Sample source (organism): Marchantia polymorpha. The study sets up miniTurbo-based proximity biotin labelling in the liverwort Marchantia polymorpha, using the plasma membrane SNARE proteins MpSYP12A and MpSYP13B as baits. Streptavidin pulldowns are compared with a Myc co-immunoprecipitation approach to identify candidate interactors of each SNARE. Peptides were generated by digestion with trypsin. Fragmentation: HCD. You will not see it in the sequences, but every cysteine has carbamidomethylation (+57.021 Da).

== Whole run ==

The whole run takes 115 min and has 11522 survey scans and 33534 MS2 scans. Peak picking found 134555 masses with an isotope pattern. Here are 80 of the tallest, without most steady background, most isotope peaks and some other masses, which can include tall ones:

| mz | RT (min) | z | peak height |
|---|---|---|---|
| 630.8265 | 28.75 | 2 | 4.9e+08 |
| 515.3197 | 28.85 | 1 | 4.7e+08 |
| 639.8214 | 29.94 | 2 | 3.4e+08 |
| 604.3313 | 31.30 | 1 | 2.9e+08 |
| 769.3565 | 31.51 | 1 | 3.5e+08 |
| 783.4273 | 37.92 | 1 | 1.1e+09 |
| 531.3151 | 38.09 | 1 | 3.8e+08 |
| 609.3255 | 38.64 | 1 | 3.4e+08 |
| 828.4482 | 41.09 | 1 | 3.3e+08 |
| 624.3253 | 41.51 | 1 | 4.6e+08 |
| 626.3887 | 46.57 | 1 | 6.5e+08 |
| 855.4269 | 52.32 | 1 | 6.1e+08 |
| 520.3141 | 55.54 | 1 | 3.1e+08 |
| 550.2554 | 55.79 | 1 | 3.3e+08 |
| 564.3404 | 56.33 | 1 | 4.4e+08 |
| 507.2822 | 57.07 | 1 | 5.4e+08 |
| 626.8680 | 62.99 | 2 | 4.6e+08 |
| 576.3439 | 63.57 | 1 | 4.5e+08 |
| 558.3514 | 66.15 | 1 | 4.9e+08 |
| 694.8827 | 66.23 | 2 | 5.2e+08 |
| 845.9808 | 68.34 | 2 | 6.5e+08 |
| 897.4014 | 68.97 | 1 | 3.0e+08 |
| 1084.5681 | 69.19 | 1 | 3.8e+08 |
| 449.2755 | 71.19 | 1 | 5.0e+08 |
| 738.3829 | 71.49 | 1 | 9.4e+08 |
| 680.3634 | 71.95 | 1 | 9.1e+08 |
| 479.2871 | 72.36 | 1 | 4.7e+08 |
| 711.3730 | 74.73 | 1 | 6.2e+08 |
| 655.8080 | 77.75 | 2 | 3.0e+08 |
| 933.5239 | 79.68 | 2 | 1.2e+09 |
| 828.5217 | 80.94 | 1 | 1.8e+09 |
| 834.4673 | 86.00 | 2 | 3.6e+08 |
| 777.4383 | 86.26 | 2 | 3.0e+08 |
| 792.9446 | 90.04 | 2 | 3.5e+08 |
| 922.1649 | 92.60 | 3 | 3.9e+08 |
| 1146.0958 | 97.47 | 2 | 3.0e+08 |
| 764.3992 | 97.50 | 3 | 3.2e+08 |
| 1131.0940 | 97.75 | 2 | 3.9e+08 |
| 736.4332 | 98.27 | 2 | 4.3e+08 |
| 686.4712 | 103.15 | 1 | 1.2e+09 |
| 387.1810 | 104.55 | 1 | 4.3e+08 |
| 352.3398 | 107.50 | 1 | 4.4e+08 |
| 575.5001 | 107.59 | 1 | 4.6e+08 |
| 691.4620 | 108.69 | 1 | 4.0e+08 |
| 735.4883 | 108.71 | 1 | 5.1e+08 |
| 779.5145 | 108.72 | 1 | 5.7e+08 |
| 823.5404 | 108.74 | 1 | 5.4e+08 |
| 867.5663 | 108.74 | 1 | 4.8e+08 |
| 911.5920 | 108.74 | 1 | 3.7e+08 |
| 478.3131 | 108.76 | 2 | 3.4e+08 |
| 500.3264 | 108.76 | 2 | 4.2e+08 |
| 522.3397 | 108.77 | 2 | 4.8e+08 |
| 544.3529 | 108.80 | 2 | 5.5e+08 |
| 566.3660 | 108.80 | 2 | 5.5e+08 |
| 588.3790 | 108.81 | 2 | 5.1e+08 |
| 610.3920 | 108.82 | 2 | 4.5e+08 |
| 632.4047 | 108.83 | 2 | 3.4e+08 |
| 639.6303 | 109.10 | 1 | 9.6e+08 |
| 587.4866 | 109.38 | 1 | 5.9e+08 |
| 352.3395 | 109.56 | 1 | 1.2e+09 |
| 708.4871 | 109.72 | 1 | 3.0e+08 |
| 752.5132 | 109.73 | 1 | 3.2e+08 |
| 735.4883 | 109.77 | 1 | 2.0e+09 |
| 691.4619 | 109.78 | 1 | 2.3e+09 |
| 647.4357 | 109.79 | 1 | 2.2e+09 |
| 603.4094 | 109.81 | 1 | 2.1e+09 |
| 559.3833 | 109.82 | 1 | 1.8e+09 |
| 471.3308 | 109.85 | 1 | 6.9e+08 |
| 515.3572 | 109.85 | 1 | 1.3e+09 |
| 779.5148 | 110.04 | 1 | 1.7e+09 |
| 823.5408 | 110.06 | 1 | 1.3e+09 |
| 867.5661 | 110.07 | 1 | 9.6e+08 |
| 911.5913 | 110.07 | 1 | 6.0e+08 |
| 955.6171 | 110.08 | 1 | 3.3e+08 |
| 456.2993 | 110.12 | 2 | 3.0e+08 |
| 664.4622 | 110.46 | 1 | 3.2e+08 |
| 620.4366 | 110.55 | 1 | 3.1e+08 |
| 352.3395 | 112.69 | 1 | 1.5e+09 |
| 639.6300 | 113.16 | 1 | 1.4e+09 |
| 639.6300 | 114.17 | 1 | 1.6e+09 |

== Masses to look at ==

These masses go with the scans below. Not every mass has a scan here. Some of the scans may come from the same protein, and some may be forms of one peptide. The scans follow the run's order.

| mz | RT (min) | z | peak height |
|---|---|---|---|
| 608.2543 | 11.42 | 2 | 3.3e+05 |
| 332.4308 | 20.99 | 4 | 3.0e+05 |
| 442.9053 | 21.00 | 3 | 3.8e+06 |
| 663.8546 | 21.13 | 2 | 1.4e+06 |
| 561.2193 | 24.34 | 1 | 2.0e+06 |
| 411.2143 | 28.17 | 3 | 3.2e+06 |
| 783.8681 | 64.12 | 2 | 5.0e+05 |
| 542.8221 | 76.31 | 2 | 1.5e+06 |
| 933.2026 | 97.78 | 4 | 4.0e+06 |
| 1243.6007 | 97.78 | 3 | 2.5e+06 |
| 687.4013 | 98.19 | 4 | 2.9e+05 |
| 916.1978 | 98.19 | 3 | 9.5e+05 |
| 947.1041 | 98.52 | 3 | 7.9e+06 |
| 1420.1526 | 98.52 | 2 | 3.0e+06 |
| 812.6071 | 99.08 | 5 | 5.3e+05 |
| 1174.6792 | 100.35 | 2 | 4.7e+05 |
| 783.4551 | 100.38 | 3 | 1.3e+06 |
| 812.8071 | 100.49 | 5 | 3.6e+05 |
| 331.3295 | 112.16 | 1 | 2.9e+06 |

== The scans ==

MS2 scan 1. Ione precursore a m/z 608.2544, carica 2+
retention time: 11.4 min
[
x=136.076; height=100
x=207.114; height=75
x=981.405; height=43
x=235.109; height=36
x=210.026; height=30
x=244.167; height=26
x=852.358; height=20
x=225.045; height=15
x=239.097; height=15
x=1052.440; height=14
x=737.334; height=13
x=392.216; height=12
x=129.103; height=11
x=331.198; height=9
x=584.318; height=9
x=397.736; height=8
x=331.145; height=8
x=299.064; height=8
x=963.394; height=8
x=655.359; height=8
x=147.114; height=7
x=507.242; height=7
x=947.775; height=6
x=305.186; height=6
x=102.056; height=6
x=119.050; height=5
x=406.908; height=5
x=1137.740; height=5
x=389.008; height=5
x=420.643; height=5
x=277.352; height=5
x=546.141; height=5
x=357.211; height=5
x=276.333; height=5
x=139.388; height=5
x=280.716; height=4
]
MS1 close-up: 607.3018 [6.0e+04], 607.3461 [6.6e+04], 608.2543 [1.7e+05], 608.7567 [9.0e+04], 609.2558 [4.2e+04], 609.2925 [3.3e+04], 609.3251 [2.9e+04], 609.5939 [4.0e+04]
Plausible peptides:
1) YAEDETDSSAK: confident, 99%
Source protein: Dolichyl-diphosphooligosaccharide--protein glycosyltransferase subunit 2 (AXG93_3105s1190, A0A176WLM7)
Marked peaks: 102.056 immonium E; 129.103 y1-H2O; 136.076 immonium Y; 147.114 y1; 207.114 a2; 235.109 b2; 305.186 y3; 392.216 y4; 507.242 y5; 737.334 y7; 852.358 y8; 963.394 y9-H2O; 981.405 y9; 1052.440 y10

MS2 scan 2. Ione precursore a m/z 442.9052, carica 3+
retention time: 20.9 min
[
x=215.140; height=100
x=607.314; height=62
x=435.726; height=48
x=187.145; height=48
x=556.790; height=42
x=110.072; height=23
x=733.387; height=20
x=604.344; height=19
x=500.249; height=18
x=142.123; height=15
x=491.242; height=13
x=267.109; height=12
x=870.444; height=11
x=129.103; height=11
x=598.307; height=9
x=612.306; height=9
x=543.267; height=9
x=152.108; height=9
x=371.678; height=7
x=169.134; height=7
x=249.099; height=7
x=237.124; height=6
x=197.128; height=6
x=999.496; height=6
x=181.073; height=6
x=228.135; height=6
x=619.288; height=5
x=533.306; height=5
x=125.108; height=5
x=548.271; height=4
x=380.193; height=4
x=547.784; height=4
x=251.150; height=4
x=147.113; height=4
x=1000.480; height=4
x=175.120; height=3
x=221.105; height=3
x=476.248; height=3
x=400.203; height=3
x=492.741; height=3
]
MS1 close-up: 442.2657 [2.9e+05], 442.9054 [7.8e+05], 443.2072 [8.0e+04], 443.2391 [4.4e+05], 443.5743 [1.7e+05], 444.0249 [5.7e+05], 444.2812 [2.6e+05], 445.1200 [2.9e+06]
Plausible peptides:
1) LTLEHEATREK: confident, 99%
Source protein: AAA+ ATPase domain-containing protein (AXG93_862s1010, A0A176WJA4)
Marked peaks: 110.072 immonium H; 129.103 y1-H2O; 147.113 y1; 187.145 a2; 197.128 b2-H2O; 215.140 b2; 249.099 int EH-H2O; 267.109 int EH; 380.193 int LEH; 435.726 y7 2+; 491.242 y8-H2O 2+; 500.249 y8 2+; 533.306 y4; 547.784 y9-H2O 2+; 548.271 y9-NH3 2+; 556.790 y9 2+; 598.307 y10-H2O 2+; 604.344 y5; 607.314 y10 2+; 733.387 y6; 870.444 y7; 999.496 y8

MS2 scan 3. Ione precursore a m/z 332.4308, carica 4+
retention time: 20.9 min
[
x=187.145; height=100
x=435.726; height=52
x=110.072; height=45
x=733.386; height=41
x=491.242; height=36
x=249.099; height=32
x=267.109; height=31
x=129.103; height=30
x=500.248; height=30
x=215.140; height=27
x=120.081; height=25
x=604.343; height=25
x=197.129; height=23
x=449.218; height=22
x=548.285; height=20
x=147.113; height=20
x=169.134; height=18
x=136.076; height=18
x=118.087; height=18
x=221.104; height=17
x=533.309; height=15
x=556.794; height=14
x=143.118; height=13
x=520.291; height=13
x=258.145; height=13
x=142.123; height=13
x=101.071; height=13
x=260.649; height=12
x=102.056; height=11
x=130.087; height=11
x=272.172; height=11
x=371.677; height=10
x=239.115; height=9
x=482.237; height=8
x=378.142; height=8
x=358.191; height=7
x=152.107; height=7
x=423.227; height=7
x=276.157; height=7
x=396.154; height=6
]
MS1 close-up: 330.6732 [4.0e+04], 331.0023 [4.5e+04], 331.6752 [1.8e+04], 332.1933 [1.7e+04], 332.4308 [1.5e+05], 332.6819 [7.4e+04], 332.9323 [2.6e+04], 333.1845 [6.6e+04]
The same neutral mass as scan 2, at another charge and at about the same time. Shared peaks include that scan's b2, y1, y4, y5, y6, y7 2+, y8 2+ and y9 2+.
Plausible peptides:
1) LTLEHEATREK: confident, 99%
Source protein: AAA+ ATPase domain-containing protein (AXG93_862s1010, A0A176WJA4)
Marked peaks: 102.056 immonium E; 110.072 immonium H; 129.103 y1-H2O; 130.087 y1-NH3; 147.113 y1; 187.145 a2; 197.129 b2-H2O; 215.140 b2; 239.115 int EH-CO; 249.099 int EH-H2O; 258.145 y2-H2O; 267.109 int EH; 276.157 y2; 358.191 y6-H2O 2+; 378.142 int EHE-H2O; 396.154 int EHE; 435.726 y7 2+; 491.242 y8-H2O 2+; 500.248 y8 2+; 533.309 y4; 556.794 y9 2+; 604.343 y5; 733.386 y6

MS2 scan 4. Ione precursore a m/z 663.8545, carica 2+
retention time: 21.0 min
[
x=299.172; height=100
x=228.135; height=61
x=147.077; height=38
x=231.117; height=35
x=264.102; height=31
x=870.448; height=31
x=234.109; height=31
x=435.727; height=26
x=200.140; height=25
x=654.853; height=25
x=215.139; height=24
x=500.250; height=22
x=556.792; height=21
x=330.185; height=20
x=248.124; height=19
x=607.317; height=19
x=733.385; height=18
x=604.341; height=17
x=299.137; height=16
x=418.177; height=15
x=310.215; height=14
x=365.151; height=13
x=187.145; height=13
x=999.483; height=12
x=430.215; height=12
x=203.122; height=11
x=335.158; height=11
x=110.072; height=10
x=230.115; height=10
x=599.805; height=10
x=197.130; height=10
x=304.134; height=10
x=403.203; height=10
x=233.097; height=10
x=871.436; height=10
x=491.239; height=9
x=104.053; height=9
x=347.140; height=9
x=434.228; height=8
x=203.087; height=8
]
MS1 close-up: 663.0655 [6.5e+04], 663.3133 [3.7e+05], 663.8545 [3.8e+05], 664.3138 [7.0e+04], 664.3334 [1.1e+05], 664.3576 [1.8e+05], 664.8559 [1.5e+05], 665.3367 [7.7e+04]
The same neutral mass as scan 3, at another charge and at about the same time. Recurring here: scan 3's b2, y5, y6, y7 2+, y8 2+ and y9 2+.
Plausible peptides:
1) LTLEHEATREK: confident, 99%
Source protein: AAA+ ATPase domain-containing protein (AXG93_862s1010, A0A176WJA4)
Marked peaks: 110.072 immonium H; 187.145 a2; 197.130 b2-H2O; 215.139 b2; 310.215 b3-H2O; 435.727 y7 2+; 491.239 y8-H2O 2+; 500.250 y8 2+; 556.792 y9 2+; 604.341 y5; 607.317 y10 2+; 654.853 precursor-H2O 2+; 733.385 y6; 870.448 y7; 999.483 y8

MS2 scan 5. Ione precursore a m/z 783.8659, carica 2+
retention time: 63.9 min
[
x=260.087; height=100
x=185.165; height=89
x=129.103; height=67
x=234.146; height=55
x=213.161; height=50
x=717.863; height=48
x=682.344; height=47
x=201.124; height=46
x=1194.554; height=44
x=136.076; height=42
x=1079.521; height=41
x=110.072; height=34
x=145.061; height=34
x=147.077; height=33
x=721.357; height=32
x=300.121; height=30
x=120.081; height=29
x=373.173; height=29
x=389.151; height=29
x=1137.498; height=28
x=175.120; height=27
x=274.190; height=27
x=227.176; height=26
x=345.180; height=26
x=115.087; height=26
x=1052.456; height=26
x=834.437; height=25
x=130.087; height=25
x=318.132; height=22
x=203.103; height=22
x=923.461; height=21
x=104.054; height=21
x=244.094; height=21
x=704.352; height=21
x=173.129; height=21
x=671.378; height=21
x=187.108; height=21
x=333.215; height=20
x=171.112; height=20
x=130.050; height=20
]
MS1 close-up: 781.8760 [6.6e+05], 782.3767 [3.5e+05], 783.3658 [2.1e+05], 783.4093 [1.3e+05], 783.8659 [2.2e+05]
Plausible peptides:
1) SGDLDGSTICEVVSK: fairly confident, 90%
Source protein: Dolichyl-diphosphooligosaccharide--protein glycosyltransferase subunit 2 (AXG93_3105s1190, A0A176WLM7)
Marked peaks: 129.103 y1-H2O; 130.087 y1-NH3; 145.061 b2; 234.146 y2; 260.087 b3; 333.215 y3; 345.180 a4; 373.173 b4; 389.151 int CEV; 721.357 y6; 834.437 y7; 1079.521 y10; 1194.554 y11

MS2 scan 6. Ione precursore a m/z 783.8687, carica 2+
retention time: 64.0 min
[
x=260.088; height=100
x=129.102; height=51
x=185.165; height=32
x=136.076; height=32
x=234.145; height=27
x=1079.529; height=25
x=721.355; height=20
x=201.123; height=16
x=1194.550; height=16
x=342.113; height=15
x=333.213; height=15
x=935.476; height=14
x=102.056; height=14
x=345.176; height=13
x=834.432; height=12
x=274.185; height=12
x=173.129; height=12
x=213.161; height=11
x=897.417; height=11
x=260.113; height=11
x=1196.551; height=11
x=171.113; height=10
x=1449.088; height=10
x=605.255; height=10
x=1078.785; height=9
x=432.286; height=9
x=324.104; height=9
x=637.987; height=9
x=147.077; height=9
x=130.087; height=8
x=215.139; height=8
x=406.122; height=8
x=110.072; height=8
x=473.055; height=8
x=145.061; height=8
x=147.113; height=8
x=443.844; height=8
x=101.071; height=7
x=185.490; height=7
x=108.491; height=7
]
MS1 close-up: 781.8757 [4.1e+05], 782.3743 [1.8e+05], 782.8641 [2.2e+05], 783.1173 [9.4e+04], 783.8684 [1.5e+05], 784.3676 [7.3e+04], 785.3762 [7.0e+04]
The same precursor as scan 5 and at about the same time. Recurring here: scan 5's b2, b3, y2, y3, y6, y7 and y10.
Plausible peptides:
1) SGDLDGSTICEVVSK: confident, 99%
Source protein: Dolichyl-diphosphooligosaccharide--protein glycosyltransferase subunit 2 (AXG93_3105s1190, A0A176WLM7)
Marked peaks: 102.056 immonium E; 129.102 y1-H2O; 130.087 y1-NH3; 145.061 b2; 147.113 y1; 215.139 int TI; 234.145 y2; 260.088 b3; 333.213 y3; 432.286 y4; 721.355 y6; 834.432 y7; 935.476 y8; 1079.529 y10

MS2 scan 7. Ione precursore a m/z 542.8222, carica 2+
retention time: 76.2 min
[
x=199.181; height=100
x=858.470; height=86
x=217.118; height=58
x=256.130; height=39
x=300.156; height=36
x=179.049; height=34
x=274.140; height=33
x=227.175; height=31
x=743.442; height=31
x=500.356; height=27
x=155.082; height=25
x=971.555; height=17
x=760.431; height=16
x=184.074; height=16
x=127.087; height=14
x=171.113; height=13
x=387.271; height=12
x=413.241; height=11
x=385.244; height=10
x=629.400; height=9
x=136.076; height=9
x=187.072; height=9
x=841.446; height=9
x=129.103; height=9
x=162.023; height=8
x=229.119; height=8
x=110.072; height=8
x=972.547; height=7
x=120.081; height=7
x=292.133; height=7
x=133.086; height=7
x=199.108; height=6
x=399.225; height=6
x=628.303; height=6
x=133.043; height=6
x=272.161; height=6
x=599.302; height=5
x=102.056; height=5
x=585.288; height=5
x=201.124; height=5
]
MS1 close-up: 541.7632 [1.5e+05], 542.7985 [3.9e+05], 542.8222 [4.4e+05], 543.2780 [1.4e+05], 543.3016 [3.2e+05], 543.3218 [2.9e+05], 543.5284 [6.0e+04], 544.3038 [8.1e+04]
Plausible peptides:
1) LLDNEIRVL: confident, 99%
Source protein: AAA+ ATPase domain-containing protein (AXG93_862s1010, A0A176WJA4)
Marked peaks: 102.056 immonium E; 199.181 a2; 201.124 int LD-CO; 227.175 b2; 229.119 int LD; 387.271 y3; 500.356 y4; 585.288 b5; 629.400 y5; 743.442 y6; 841.446 y7-NH3; 858.470 y7; 971.555 y8

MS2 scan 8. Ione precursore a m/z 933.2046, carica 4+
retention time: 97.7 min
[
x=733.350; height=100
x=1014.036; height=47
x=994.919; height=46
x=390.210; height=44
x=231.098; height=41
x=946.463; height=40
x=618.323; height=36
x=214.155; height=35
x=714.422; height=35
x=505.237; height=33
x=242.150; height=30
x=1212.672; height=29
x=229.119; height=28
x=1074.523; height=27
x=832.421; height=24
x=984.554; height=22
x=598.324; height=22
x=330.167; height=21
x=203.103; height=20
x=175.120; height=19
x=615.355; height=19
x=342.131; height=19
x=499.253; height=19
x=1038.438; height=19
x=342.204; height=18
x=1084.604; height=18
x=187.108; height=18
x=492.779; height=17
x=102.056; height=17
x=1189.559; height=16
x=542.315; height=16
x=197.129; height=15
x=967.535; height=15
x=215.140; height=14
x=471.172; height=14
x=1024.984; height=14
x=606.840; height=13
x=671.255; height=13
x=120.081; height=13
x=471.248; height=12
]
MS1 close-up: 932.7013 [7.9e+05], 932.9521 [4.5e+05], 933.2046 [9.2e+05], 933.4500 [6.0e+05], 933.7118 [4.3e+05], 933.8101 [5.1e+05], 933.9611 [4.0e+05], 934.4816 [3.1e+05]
Plausible peptides:
1) QLPYLVGNVVEILDVSPEDEAEEDGANVDLDSQR with an M+2 precursor: fairly confident, 90%
Source protein: AAA+ ATPase domain-containing protein (AXG93_862s1010, A0A176WJA4)
Marked peaks: 102.056 immonium E; 175.120 y1; 187.108 int VS; 214.155 a2; 229.119 int VE; 242.150 b2; 342.131 int PED; 342.204 int VEI; 390.210 y3; 471.172 int PEDE; 471.248 int EILD; 505.237 y4; 598.324 b5-NH3; 615.355 b5; 618.323 y5; 671.255 int PEDEAE; 714.422 b6; 733.350 y6; 832.421 y7; 946.463 y8; 967.535 b9-NH3; 984.554 b9; 994.919 y18 2+; 1038.438 y19 2+; 1074.523 y10; 1189.559 y11; 1212.672 b11

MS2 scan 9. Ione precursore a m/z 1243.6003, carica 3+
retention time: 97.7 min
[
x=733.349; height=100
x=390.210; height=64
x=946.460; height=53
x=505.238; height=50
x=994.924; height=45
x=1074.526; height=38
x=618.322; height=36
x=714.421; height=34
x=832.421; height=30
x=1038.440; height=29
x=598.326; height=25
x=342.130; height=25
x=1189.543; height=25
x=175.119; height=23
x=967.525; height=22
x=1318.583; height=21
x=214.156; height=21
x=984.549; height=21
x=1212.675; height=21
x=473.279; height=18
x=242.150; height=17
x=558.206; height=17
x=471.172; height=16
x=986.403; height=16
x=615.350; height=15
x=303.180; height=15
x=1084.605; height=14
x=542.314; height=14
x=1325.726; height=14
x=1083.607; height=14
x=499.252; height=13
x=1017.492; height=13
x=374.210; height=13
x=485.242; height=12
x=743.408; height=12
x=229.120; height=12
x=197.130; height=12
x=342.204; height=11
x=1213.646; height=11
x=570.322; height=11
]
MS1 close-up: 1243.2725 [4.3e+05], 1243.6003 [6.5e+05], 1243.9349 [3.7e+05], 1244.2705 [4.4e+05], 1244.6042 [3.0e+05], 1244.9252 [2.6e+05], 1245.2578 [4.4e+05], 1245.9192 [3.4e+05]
Plausible peptides:
1) QLPYLVGNVVEILDVSPEDEAEEDGANVDLDSQR with an M+1 precursor: fairly confident, 95%
Source protein: AAA+ ATPase domain-containing protein (AXG93_862s1010, A0A176WJA4)
Marked peaks: 175.119 y1; 214.156 a2; 229.120 int VE; 242.150 b2; 303.180 y2; 342.130 int PED; 342.204 int VEI; 374.210 int LPY; 390.210 y3; 471.172 int PEDE; 473.279 int PYLV; 485.242 b4-NH3; 505.238 y4; 598.326 b5-NH3; 615.350 b5; 618.322 y5; 714.421 b6; 733.349 y6; 832.421 y7; 946.460 y8; 967.525 b9-NH3; 984.549 b9; 986.403 y18-NH3 2+; 994.924 y18 2+; 1017.492 y9; 1038.440 y19 2+; 1074.526 y10; 1083.607 b10; 1084.605 b10 13C; 1189.543 y11; 1212.675 b11; 1318.583 y12

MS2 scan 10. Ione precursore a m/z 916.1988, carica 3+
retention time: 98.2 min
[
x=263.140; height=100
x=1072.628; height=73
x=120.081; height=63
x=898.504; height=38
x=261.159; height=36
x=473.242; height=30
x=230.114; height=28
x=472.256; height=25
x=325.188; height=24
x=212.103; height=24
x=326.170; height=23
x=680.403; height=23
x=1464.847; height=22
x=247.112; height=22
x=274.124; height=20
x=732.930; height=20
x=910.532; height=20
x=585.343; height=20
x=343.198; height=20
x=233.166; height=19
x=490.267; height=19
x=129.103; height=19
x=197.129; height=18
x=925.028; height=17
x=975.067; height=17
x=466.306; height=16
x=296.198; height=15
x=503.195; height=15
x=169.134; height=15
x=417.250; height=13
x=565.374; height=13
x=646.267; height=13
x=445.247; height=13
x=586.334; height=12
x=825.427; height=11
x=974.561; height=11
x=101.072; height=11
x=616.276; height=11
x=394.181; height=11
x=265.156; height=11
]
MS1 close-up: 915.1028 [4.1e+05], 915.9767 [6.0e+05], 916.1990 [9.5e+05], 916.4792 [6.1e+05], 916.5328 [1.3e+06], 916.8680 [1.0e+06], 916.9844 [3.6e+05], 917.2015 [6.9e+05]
Plausible peptides:
1) QTIFLPVVGLVDPDILKPGDLVGVNK: fairly confident, 90%
Source protein: AAA+ ATPase domain-containing protein (AXG93_862s1010, A0A176WJA4)
Marked peaks: 101.072 a1; 120.081 immonium F; 129.103 y1-H2O; 169.134 int PV-CO; 197.129 int PV; 212.103 b2-H2O; 230.114 b2; 261.159 y2; 296.198 int PVV; 325.188 b3-H2O; 326.170 b3-NH3; 343.198 b3; 417.250 y4; 466.306 int PVVGL; 472.256 b4-H2O; 473.242 b4-NH3; 490.267 b4; 565.374 int PVVGLV; 585.343 b5-H2O; 586.334 b5-NH3; 732.930 y14 2+; 898.504 y9; 910.532 precursor-NH3 3+; 974.561 y19 2+; 975.067 y19 2+ 13C; 1072.628 y21 2+; 1464.847 y14

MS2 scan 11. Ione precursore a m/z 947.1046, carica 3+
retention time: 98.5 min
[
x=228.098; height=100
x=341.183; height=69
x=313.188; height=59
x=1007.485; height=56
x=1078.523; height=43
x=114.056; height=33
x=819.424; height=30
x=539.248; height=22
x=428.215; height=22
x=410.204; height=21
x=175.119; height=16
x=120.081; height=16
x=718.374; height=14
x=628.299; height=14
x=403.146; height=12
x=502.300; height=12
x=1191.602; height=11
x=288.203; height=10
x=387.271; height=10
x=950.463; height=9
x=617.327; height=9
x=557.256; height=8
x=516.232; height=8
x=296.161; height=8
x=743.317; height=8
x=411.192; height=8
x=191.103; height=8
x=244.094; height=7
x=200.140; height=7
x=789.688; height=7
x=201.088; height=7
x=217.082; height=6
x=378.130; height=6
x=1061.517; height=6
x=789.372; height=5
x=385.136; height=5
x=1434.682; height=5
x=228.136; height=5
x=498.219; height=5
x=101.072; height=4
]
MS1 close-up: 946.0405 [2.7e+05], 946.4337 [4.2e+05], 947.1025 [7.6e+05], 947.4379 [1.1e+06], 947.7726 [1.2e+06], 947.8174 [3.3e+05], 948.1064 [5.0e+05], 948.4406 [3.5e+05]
Plausible peptides:
1) (+42.01)-ANISEADIFDDATDQLAGMTTDDVLR: confident, 99%
Source protein: AAA+ ATPase domain-containing protein (AXG93_862s1010, A0A176WJA4)
Marked peaks: 101.072 immonium Q; 114.056 b1; 120.081 immonium F; 175.119 y1; 200.140 int NI-CO; 201.088 int EA; 217.082 int SE; 228.098 b2; 228.136 int NI; 244.094 int DQ; 288.203 y2; 313.188 a3; 341.183 b3; 378.130 int FDD; 387.271 y3; 403.146 int SEAD; 410.204 b4-H2O; 411.192 b4-NH3; 428.215 b4; 502.300 y4; 539.248 b5-H2O; 557.256 b5; 617.327 y5; 628.299 b6; 718.374 y6; 743.317 b7; 819.424 y7; 950.463 y8; 1007.485 y9; 1078.523 y10; 1191.602 y11; 1434.682 y13

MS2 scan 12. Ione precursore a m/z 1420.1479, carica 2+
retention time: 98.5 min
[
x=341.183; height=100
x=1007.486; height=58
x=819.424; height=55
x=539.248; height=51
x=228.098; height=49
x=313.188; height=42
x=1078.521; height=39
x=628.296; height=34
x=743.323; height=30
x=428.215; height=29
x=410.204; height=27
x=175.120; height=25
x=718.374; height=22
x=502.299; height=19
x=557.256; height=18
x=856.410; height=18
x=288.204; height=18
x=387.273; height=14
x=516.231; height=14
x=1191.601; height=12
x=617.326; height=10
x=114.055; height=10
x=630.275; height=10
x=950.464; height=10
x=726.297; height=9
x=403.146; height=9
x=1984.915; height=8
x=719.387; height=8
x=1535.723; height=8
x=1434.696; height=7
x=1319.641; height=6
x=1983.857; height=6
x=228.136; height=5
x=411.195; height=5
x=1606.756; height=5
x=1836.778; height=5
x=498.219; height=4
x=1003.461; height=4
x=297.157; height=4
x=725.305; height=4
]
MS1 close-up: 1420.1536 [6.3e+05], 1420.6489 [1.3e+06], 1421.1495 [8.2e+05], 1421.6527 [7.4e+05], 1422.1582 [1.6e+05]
Same neutral mass as scan 11, at another charge and at about the same time. The peaks in common include that scan's y5, y6, y7, y8, y9, y10, y11 and y13.
Plausible peptides:
1) (+42.01)-ANISEADIFDDATDQLAGMTTDDVLR: confident, 99%
Source protein: AAA+ ATPase domain-containing protein (AXG93_862s1010, A0A176WJA4)
Marked peaks: 114.055 b1; 175.120 y1; 228.098 b2; 228.136 int NI; 288.204 y2; 313.188 a3; 341.183 b3; 387.273 y3; 403.146 int SEAD; 410.204 b4-H2O; 428.215 b4; 502.299 y4; 539.248 b5-H2O; 557.256 b5; 617.326 y5; 628.296 b6; 718.374 y6; 725.305 b7-H2O; 726.297 b7-NH3; 743.323 b7; 819.424 y7; 856.410 b8; 950.464 y8; 1007.486 y9; 1078.521 y10; 1191.601 y11; 1434.696 y13

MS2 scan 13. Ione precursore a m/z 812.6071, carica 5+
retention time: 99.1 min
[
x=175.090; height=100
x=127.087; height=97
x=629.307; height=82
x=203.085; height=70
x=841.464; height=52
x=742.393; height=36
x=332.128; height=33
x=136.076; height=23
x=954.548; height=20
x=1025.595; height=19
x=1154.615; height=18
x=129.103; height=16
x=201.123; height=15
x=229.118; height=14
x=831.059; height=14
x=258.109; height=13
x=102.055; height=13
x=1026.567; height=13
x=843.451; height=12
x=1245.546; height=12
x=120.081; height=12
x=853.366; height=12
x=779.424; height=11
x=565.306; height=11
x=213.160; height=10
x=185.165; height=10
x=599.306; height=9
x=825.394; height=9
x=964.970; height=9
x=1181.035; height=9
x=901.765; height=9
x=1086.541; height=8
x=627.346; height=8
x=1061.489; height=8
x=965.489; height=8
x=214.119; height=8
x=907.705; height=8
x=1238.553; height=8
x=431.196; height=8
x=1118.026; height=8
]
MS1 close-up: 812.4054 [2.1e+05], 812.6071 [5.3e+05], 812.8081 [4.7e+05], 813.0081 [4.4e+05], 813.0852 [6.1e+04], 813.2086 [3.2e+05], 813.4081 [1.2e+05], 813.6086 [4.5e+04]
Plausible peptides:
1) AMEVDEKPTEDYSDIGGLDKQIQELVEAIVLPM(+15.99)THK with an M+1 precursor: fairly confident, 90%
Source protein: AAA+ ATPase domain-containing protein (AXG93_862s1010, A0A176WJA4)
Marked peaks: 102.055 immonium E; 129.103 y1-H2O; 136.076 immonium Y; 175.090 a2; 185.165 int LV-CO; 201.123 int EV-CO; 203.085 b2; 213.160 int LV; 229.118 int EV; 258.109 int QE; 332.128 b3; 431.196 b4; 565.306 y5-CH4SO; 627.346 y11 2+; 629.307 y5; 742.393 y6; 841.464 y7; 853.366 b15-H2O 2+; 954.548 y8; 1025.595 y9; 1154.615 y10; 1245.546 b11

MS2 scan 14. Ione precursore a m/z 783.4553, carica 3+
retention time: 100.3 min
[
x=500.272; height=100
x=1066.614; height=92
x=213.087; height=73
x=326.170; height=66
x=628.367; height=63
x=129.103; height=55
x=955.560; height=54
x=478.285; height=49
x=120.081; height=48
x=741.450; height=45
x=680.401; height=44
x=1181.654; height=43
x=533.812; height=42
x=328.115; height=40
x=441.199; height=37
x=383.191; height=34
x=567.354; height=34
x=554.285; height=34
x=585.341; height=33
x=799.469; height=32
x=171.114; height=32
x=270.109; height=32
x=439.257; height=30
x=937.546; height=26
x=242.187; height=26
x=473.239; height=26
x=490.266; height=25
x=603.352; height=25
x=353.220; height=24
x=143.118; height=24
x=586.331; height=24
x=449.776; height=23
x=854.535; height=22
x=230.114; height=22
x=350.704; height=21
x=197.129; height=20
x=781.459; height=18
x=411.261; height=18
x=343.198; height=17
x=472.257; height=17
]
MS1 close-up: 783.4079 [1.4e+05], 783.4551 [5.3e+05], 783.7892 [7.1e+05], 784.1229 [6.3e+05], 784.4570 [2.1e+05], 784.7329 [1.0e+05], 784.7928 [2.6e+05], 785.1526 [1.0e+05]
Relative to scan 10, the neutral mass is about 398.23 Da lighter. Shared peaks include scan 10's b2, b3 and b4. Shifted by that mass, divided by the ion's charge: scan 10's y9 to 500.272 (y5 here), y14 to 1066.614 (y10 here), y14 2+ to 533.812 (y10 2+ here).
Plausible peptides:
1) QTIFLPVVGLVDPDILKPGDLV: confident, 99%
Source protein: AAA+ ATPase domain-containing protein (AXG93_862s1010, A0A176WJA4)
Marked peaks: 120.081 immonium F; 143.118 int GL-CO; 171.114 int GL; 197.129 int PV; 213.087 b2-NH3; 230.114 b2; 242.187 int LK; 270.109 int PGD; 326.170 b3-NH3; 328.115 int DPD; 343.198 b3; 353.220 int PVVG; 383.191 int PGDL; 439.257 int PDIL; 441.199 int DPDI; 472.257 b4-H2O; 473.239 b4-NH3; 490.266 b4; 500.272 y5; 533.812 y10 2+; 567.354 int PDILK; 585.341 b5-H2O; 603.352 b5; 628.367 y6; 741.450 y7; 781.459 b7-H2O; 799.469 b7; 854.535 y8; 937.546 b9-H2O; 955.560 b9; 1066.614 y10

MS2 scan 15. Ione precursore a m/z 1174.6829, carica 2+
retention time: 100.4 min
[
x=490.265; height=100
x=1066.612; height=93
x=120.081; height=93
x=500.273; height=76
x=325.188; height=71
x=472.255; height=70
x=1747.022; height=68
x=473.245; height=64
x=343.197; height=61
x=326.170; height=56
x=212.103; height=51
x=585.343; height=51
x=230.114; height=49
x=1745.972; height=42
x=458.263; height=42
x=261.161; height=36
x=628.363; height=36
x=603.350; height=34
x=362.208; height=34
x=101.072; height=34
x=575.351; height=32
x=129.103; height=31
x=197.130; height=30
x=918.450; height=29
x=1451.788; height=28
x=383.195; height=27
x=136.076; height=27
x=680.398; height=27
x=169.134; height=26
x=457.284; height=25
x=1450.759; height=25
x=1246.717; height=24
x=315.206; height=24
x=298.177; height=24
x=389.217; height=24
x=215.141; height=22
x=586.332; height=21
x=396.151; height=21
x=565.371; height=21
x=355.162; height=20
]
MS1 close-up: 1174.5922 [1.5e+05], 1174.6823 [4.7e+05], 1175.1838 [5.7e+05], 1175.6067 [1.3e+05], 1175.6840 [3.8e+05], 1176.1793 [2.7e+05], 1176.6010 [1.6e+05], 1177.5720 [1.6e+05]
The same neutral mass as scan 14, in a different charge state and at about the same time. Recurring here: that scan's b2, b3, b4, b5, y5, y6 and y10.
Plausible peptides:
1) QTIFLPVVGLVDPDILKPGDLV: fairly confident, 90%
Source protein: AAA+ ATPase domain-containing protein (AXG93_862s1010, A0A176WJA4)
Marked peaks: 101.072 a1; 120.081 immonium F; 169.134 int PV-CO; 197.130 int PV; 212.103 b2-H2O; 230.114 b2; 261.161 int IF; 315.206 a3; 325.188 b3-H2O; 326.170 b3-NH3; 343.197 b3; 362.208 int TIF; 383.195 int PGDL; 472.255 b4-H2O; 473.245 b4-NH3; 490.265 b4; 500.273 y5; 565.371 int PVVGLV; 575.351 a5; 585.343 b5-H2O; 586.332 b5-NH3; 603.350 b5; 628.363 y6; 1066.612 y10; 1745.972 y17

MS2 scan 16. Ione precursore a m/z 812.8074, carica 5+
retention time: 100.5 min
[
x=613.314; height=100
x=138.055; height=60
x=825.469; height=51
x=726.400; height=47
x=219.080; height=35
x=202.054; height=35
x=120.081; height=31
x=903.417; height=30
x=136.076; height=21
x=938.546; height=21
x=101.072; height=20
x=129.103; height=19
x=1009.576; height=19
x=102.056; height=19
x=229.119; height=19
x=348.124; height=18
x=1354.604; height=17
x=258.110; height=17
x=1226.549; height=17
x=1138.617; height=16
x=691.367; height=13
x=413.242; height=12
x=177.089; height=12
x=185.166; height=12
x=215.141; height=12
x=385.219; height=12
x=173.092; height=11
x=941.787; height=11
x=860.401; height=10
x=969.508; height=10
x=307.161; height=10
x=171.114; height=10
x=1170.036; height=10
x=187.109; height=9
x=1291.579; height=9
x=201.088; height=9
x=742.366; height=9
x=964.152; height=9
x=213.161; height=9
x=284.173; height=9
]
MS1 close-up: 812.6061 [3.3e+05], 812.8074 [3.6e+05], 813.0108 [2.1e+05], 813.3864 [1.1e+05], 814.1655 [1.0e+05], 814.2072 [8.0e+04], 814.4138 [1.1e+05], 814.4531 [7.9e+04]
Plausible peptides:
1) AM(+15.99)EVDEKPTEDYSDIGGLDKQIQELVEAIVLPMTHK with an M+2 precursor: fairly confident, 90%
Source protein: AAA+ ATPase domain-containing protein (AXG93_862s1010, A0A176WJA4)
Marked peaks: 101.072 immonium Q; 102.056 immonium E; 129.103 y1-H2O; 136.076 immonium Y; 171.114 int IG; 173.092 int EA-CO; 185.166 int LV-CO; 201.088 int EA; 213.161 int LV; 219.080 b2; 229.119 int EV; 258.110 int QE; 284.173 y2; 307.161 y5 2+; 348.124 b3; 385.219 y3; 413.242 y7 2+; 613.314 y5; 726.400 y6; 825.469 y7; 860.401 b23 3+; 903.417 b24 3+; 938.546 y8

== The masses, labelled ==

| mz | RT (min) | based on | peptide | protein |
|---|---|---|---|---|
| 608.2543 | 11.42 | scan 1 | YAEDETDSSAK | Dolichyl-diphosphooligosaccharide--protein glycosyltransferase subunit 2 (A0A176WLM7) |
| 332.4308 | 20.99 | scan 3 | LTLEHEATREK | AAA+ ATPase domain-containing protein (A0A176WJA4) |
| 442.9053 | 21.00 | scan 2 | LTLEHEATREK | AAA+ ATPase domain-containing protein (A0A176WJA4) |
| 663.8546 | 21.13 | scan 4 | LTLEHEATREK | AAA+ ATPase domain-containing protein (A0A176WJA4) |
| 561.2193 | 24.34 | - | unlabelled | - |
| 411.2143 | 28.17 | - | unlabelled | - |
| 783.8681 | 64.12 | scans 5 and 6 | SGDLDGSTICEVVSK | Dolichyl-diphosphooligosaccharide--protein glycosyltransferase subunit 2 (A0A176WLM7) |
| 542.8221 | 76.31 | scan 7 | LLDNEIRVL | AAA+ ATPase domain-containing protein (A0A176WJA4) |
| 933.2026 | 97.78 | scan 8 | QLPYLVGNVVEILDVSPEDEAEEDGANVDLDSQR with an M+2 precursor | AAA+ ATPase domain-containing protein (A0A176WJA4) |
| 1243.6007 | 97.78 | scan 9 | QLPYLVGNVVEILDVSPEDEAEEDGANVDLDSQR with an M+1 precursor | AAA+ ATPase domain-containing protein (A0A176WJA4) |
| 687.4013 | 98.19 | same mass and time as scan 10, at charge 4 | QTIFLPVVGLVDPDILKPGDLVGVNK | AAA+ ATPase domain-containing protein (A0A176WJA4) |
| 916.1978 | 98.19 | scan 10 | QTIFLPVVGLVDPDILKPGDLVGVNK | AAA+ ATPase domain-containing protein (A0A176WJA4) |
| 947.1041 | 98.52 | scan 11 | (+42.01)-ANISEADIFDDATDQLAGMTTDDVLR | AAA+ ATPase domain-containing protein (A0A176WJA4) |
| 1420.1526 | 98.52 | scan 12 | (+42.01)-ANISEADIFDDATDQLAGMTTDDVLR | AAA+ ATPase domain-containing protein (A0A176WJA4) |
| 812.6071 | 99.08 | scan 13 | AMEVDEKPTEDYSDIGGLDKQIQELVEAIVLPM(+15.99)THK with an M+1 precursor | AAA+ ATPase domain-containing protein (A0A176WJA4) |
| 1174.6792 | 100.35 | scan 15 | QTIFLPVVGLVDPDILKPGDLV | AAA+ ATPase domain-containing protein (A0A176WJA4) |
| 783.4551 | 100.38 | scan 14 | QTIFLPVVGLVDPDILKPGDLV | AAA+ ATPase domain-containing protein (A0A176WJA4) |
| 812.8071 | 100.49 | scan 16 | AM(+15.99)EVDEKPTEDYSDIGGLDKQIQELVEAIVLPMTHK with an M+2 precursor | AAA+ ATPase domain-containing protein (A0A176WJA4) |
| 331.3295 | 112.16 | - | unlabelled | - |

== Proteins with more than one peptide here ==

- Scans 1, 5 and 6: 2 peptides of Dolichyl-diphosphooligosaccharide--protein glycosyltransferase subunit 2 (AXG93_3105s1190, A0A176WLM7). These scans cover residues 68-82 and 177-187 of its 695 residues.
- Scans 2, 3, 4, 7, 8, 9, 10, 11, 12, 13, 14, 15 and 16: 7 peptides of AAA+ ATPase domain-containing protein (AXG93_862s1010, A0A176WJA4). These scans cover residues 2-27, 31-39, 46-56, 69-102, 115-140 and 159-194 of its 424 residues.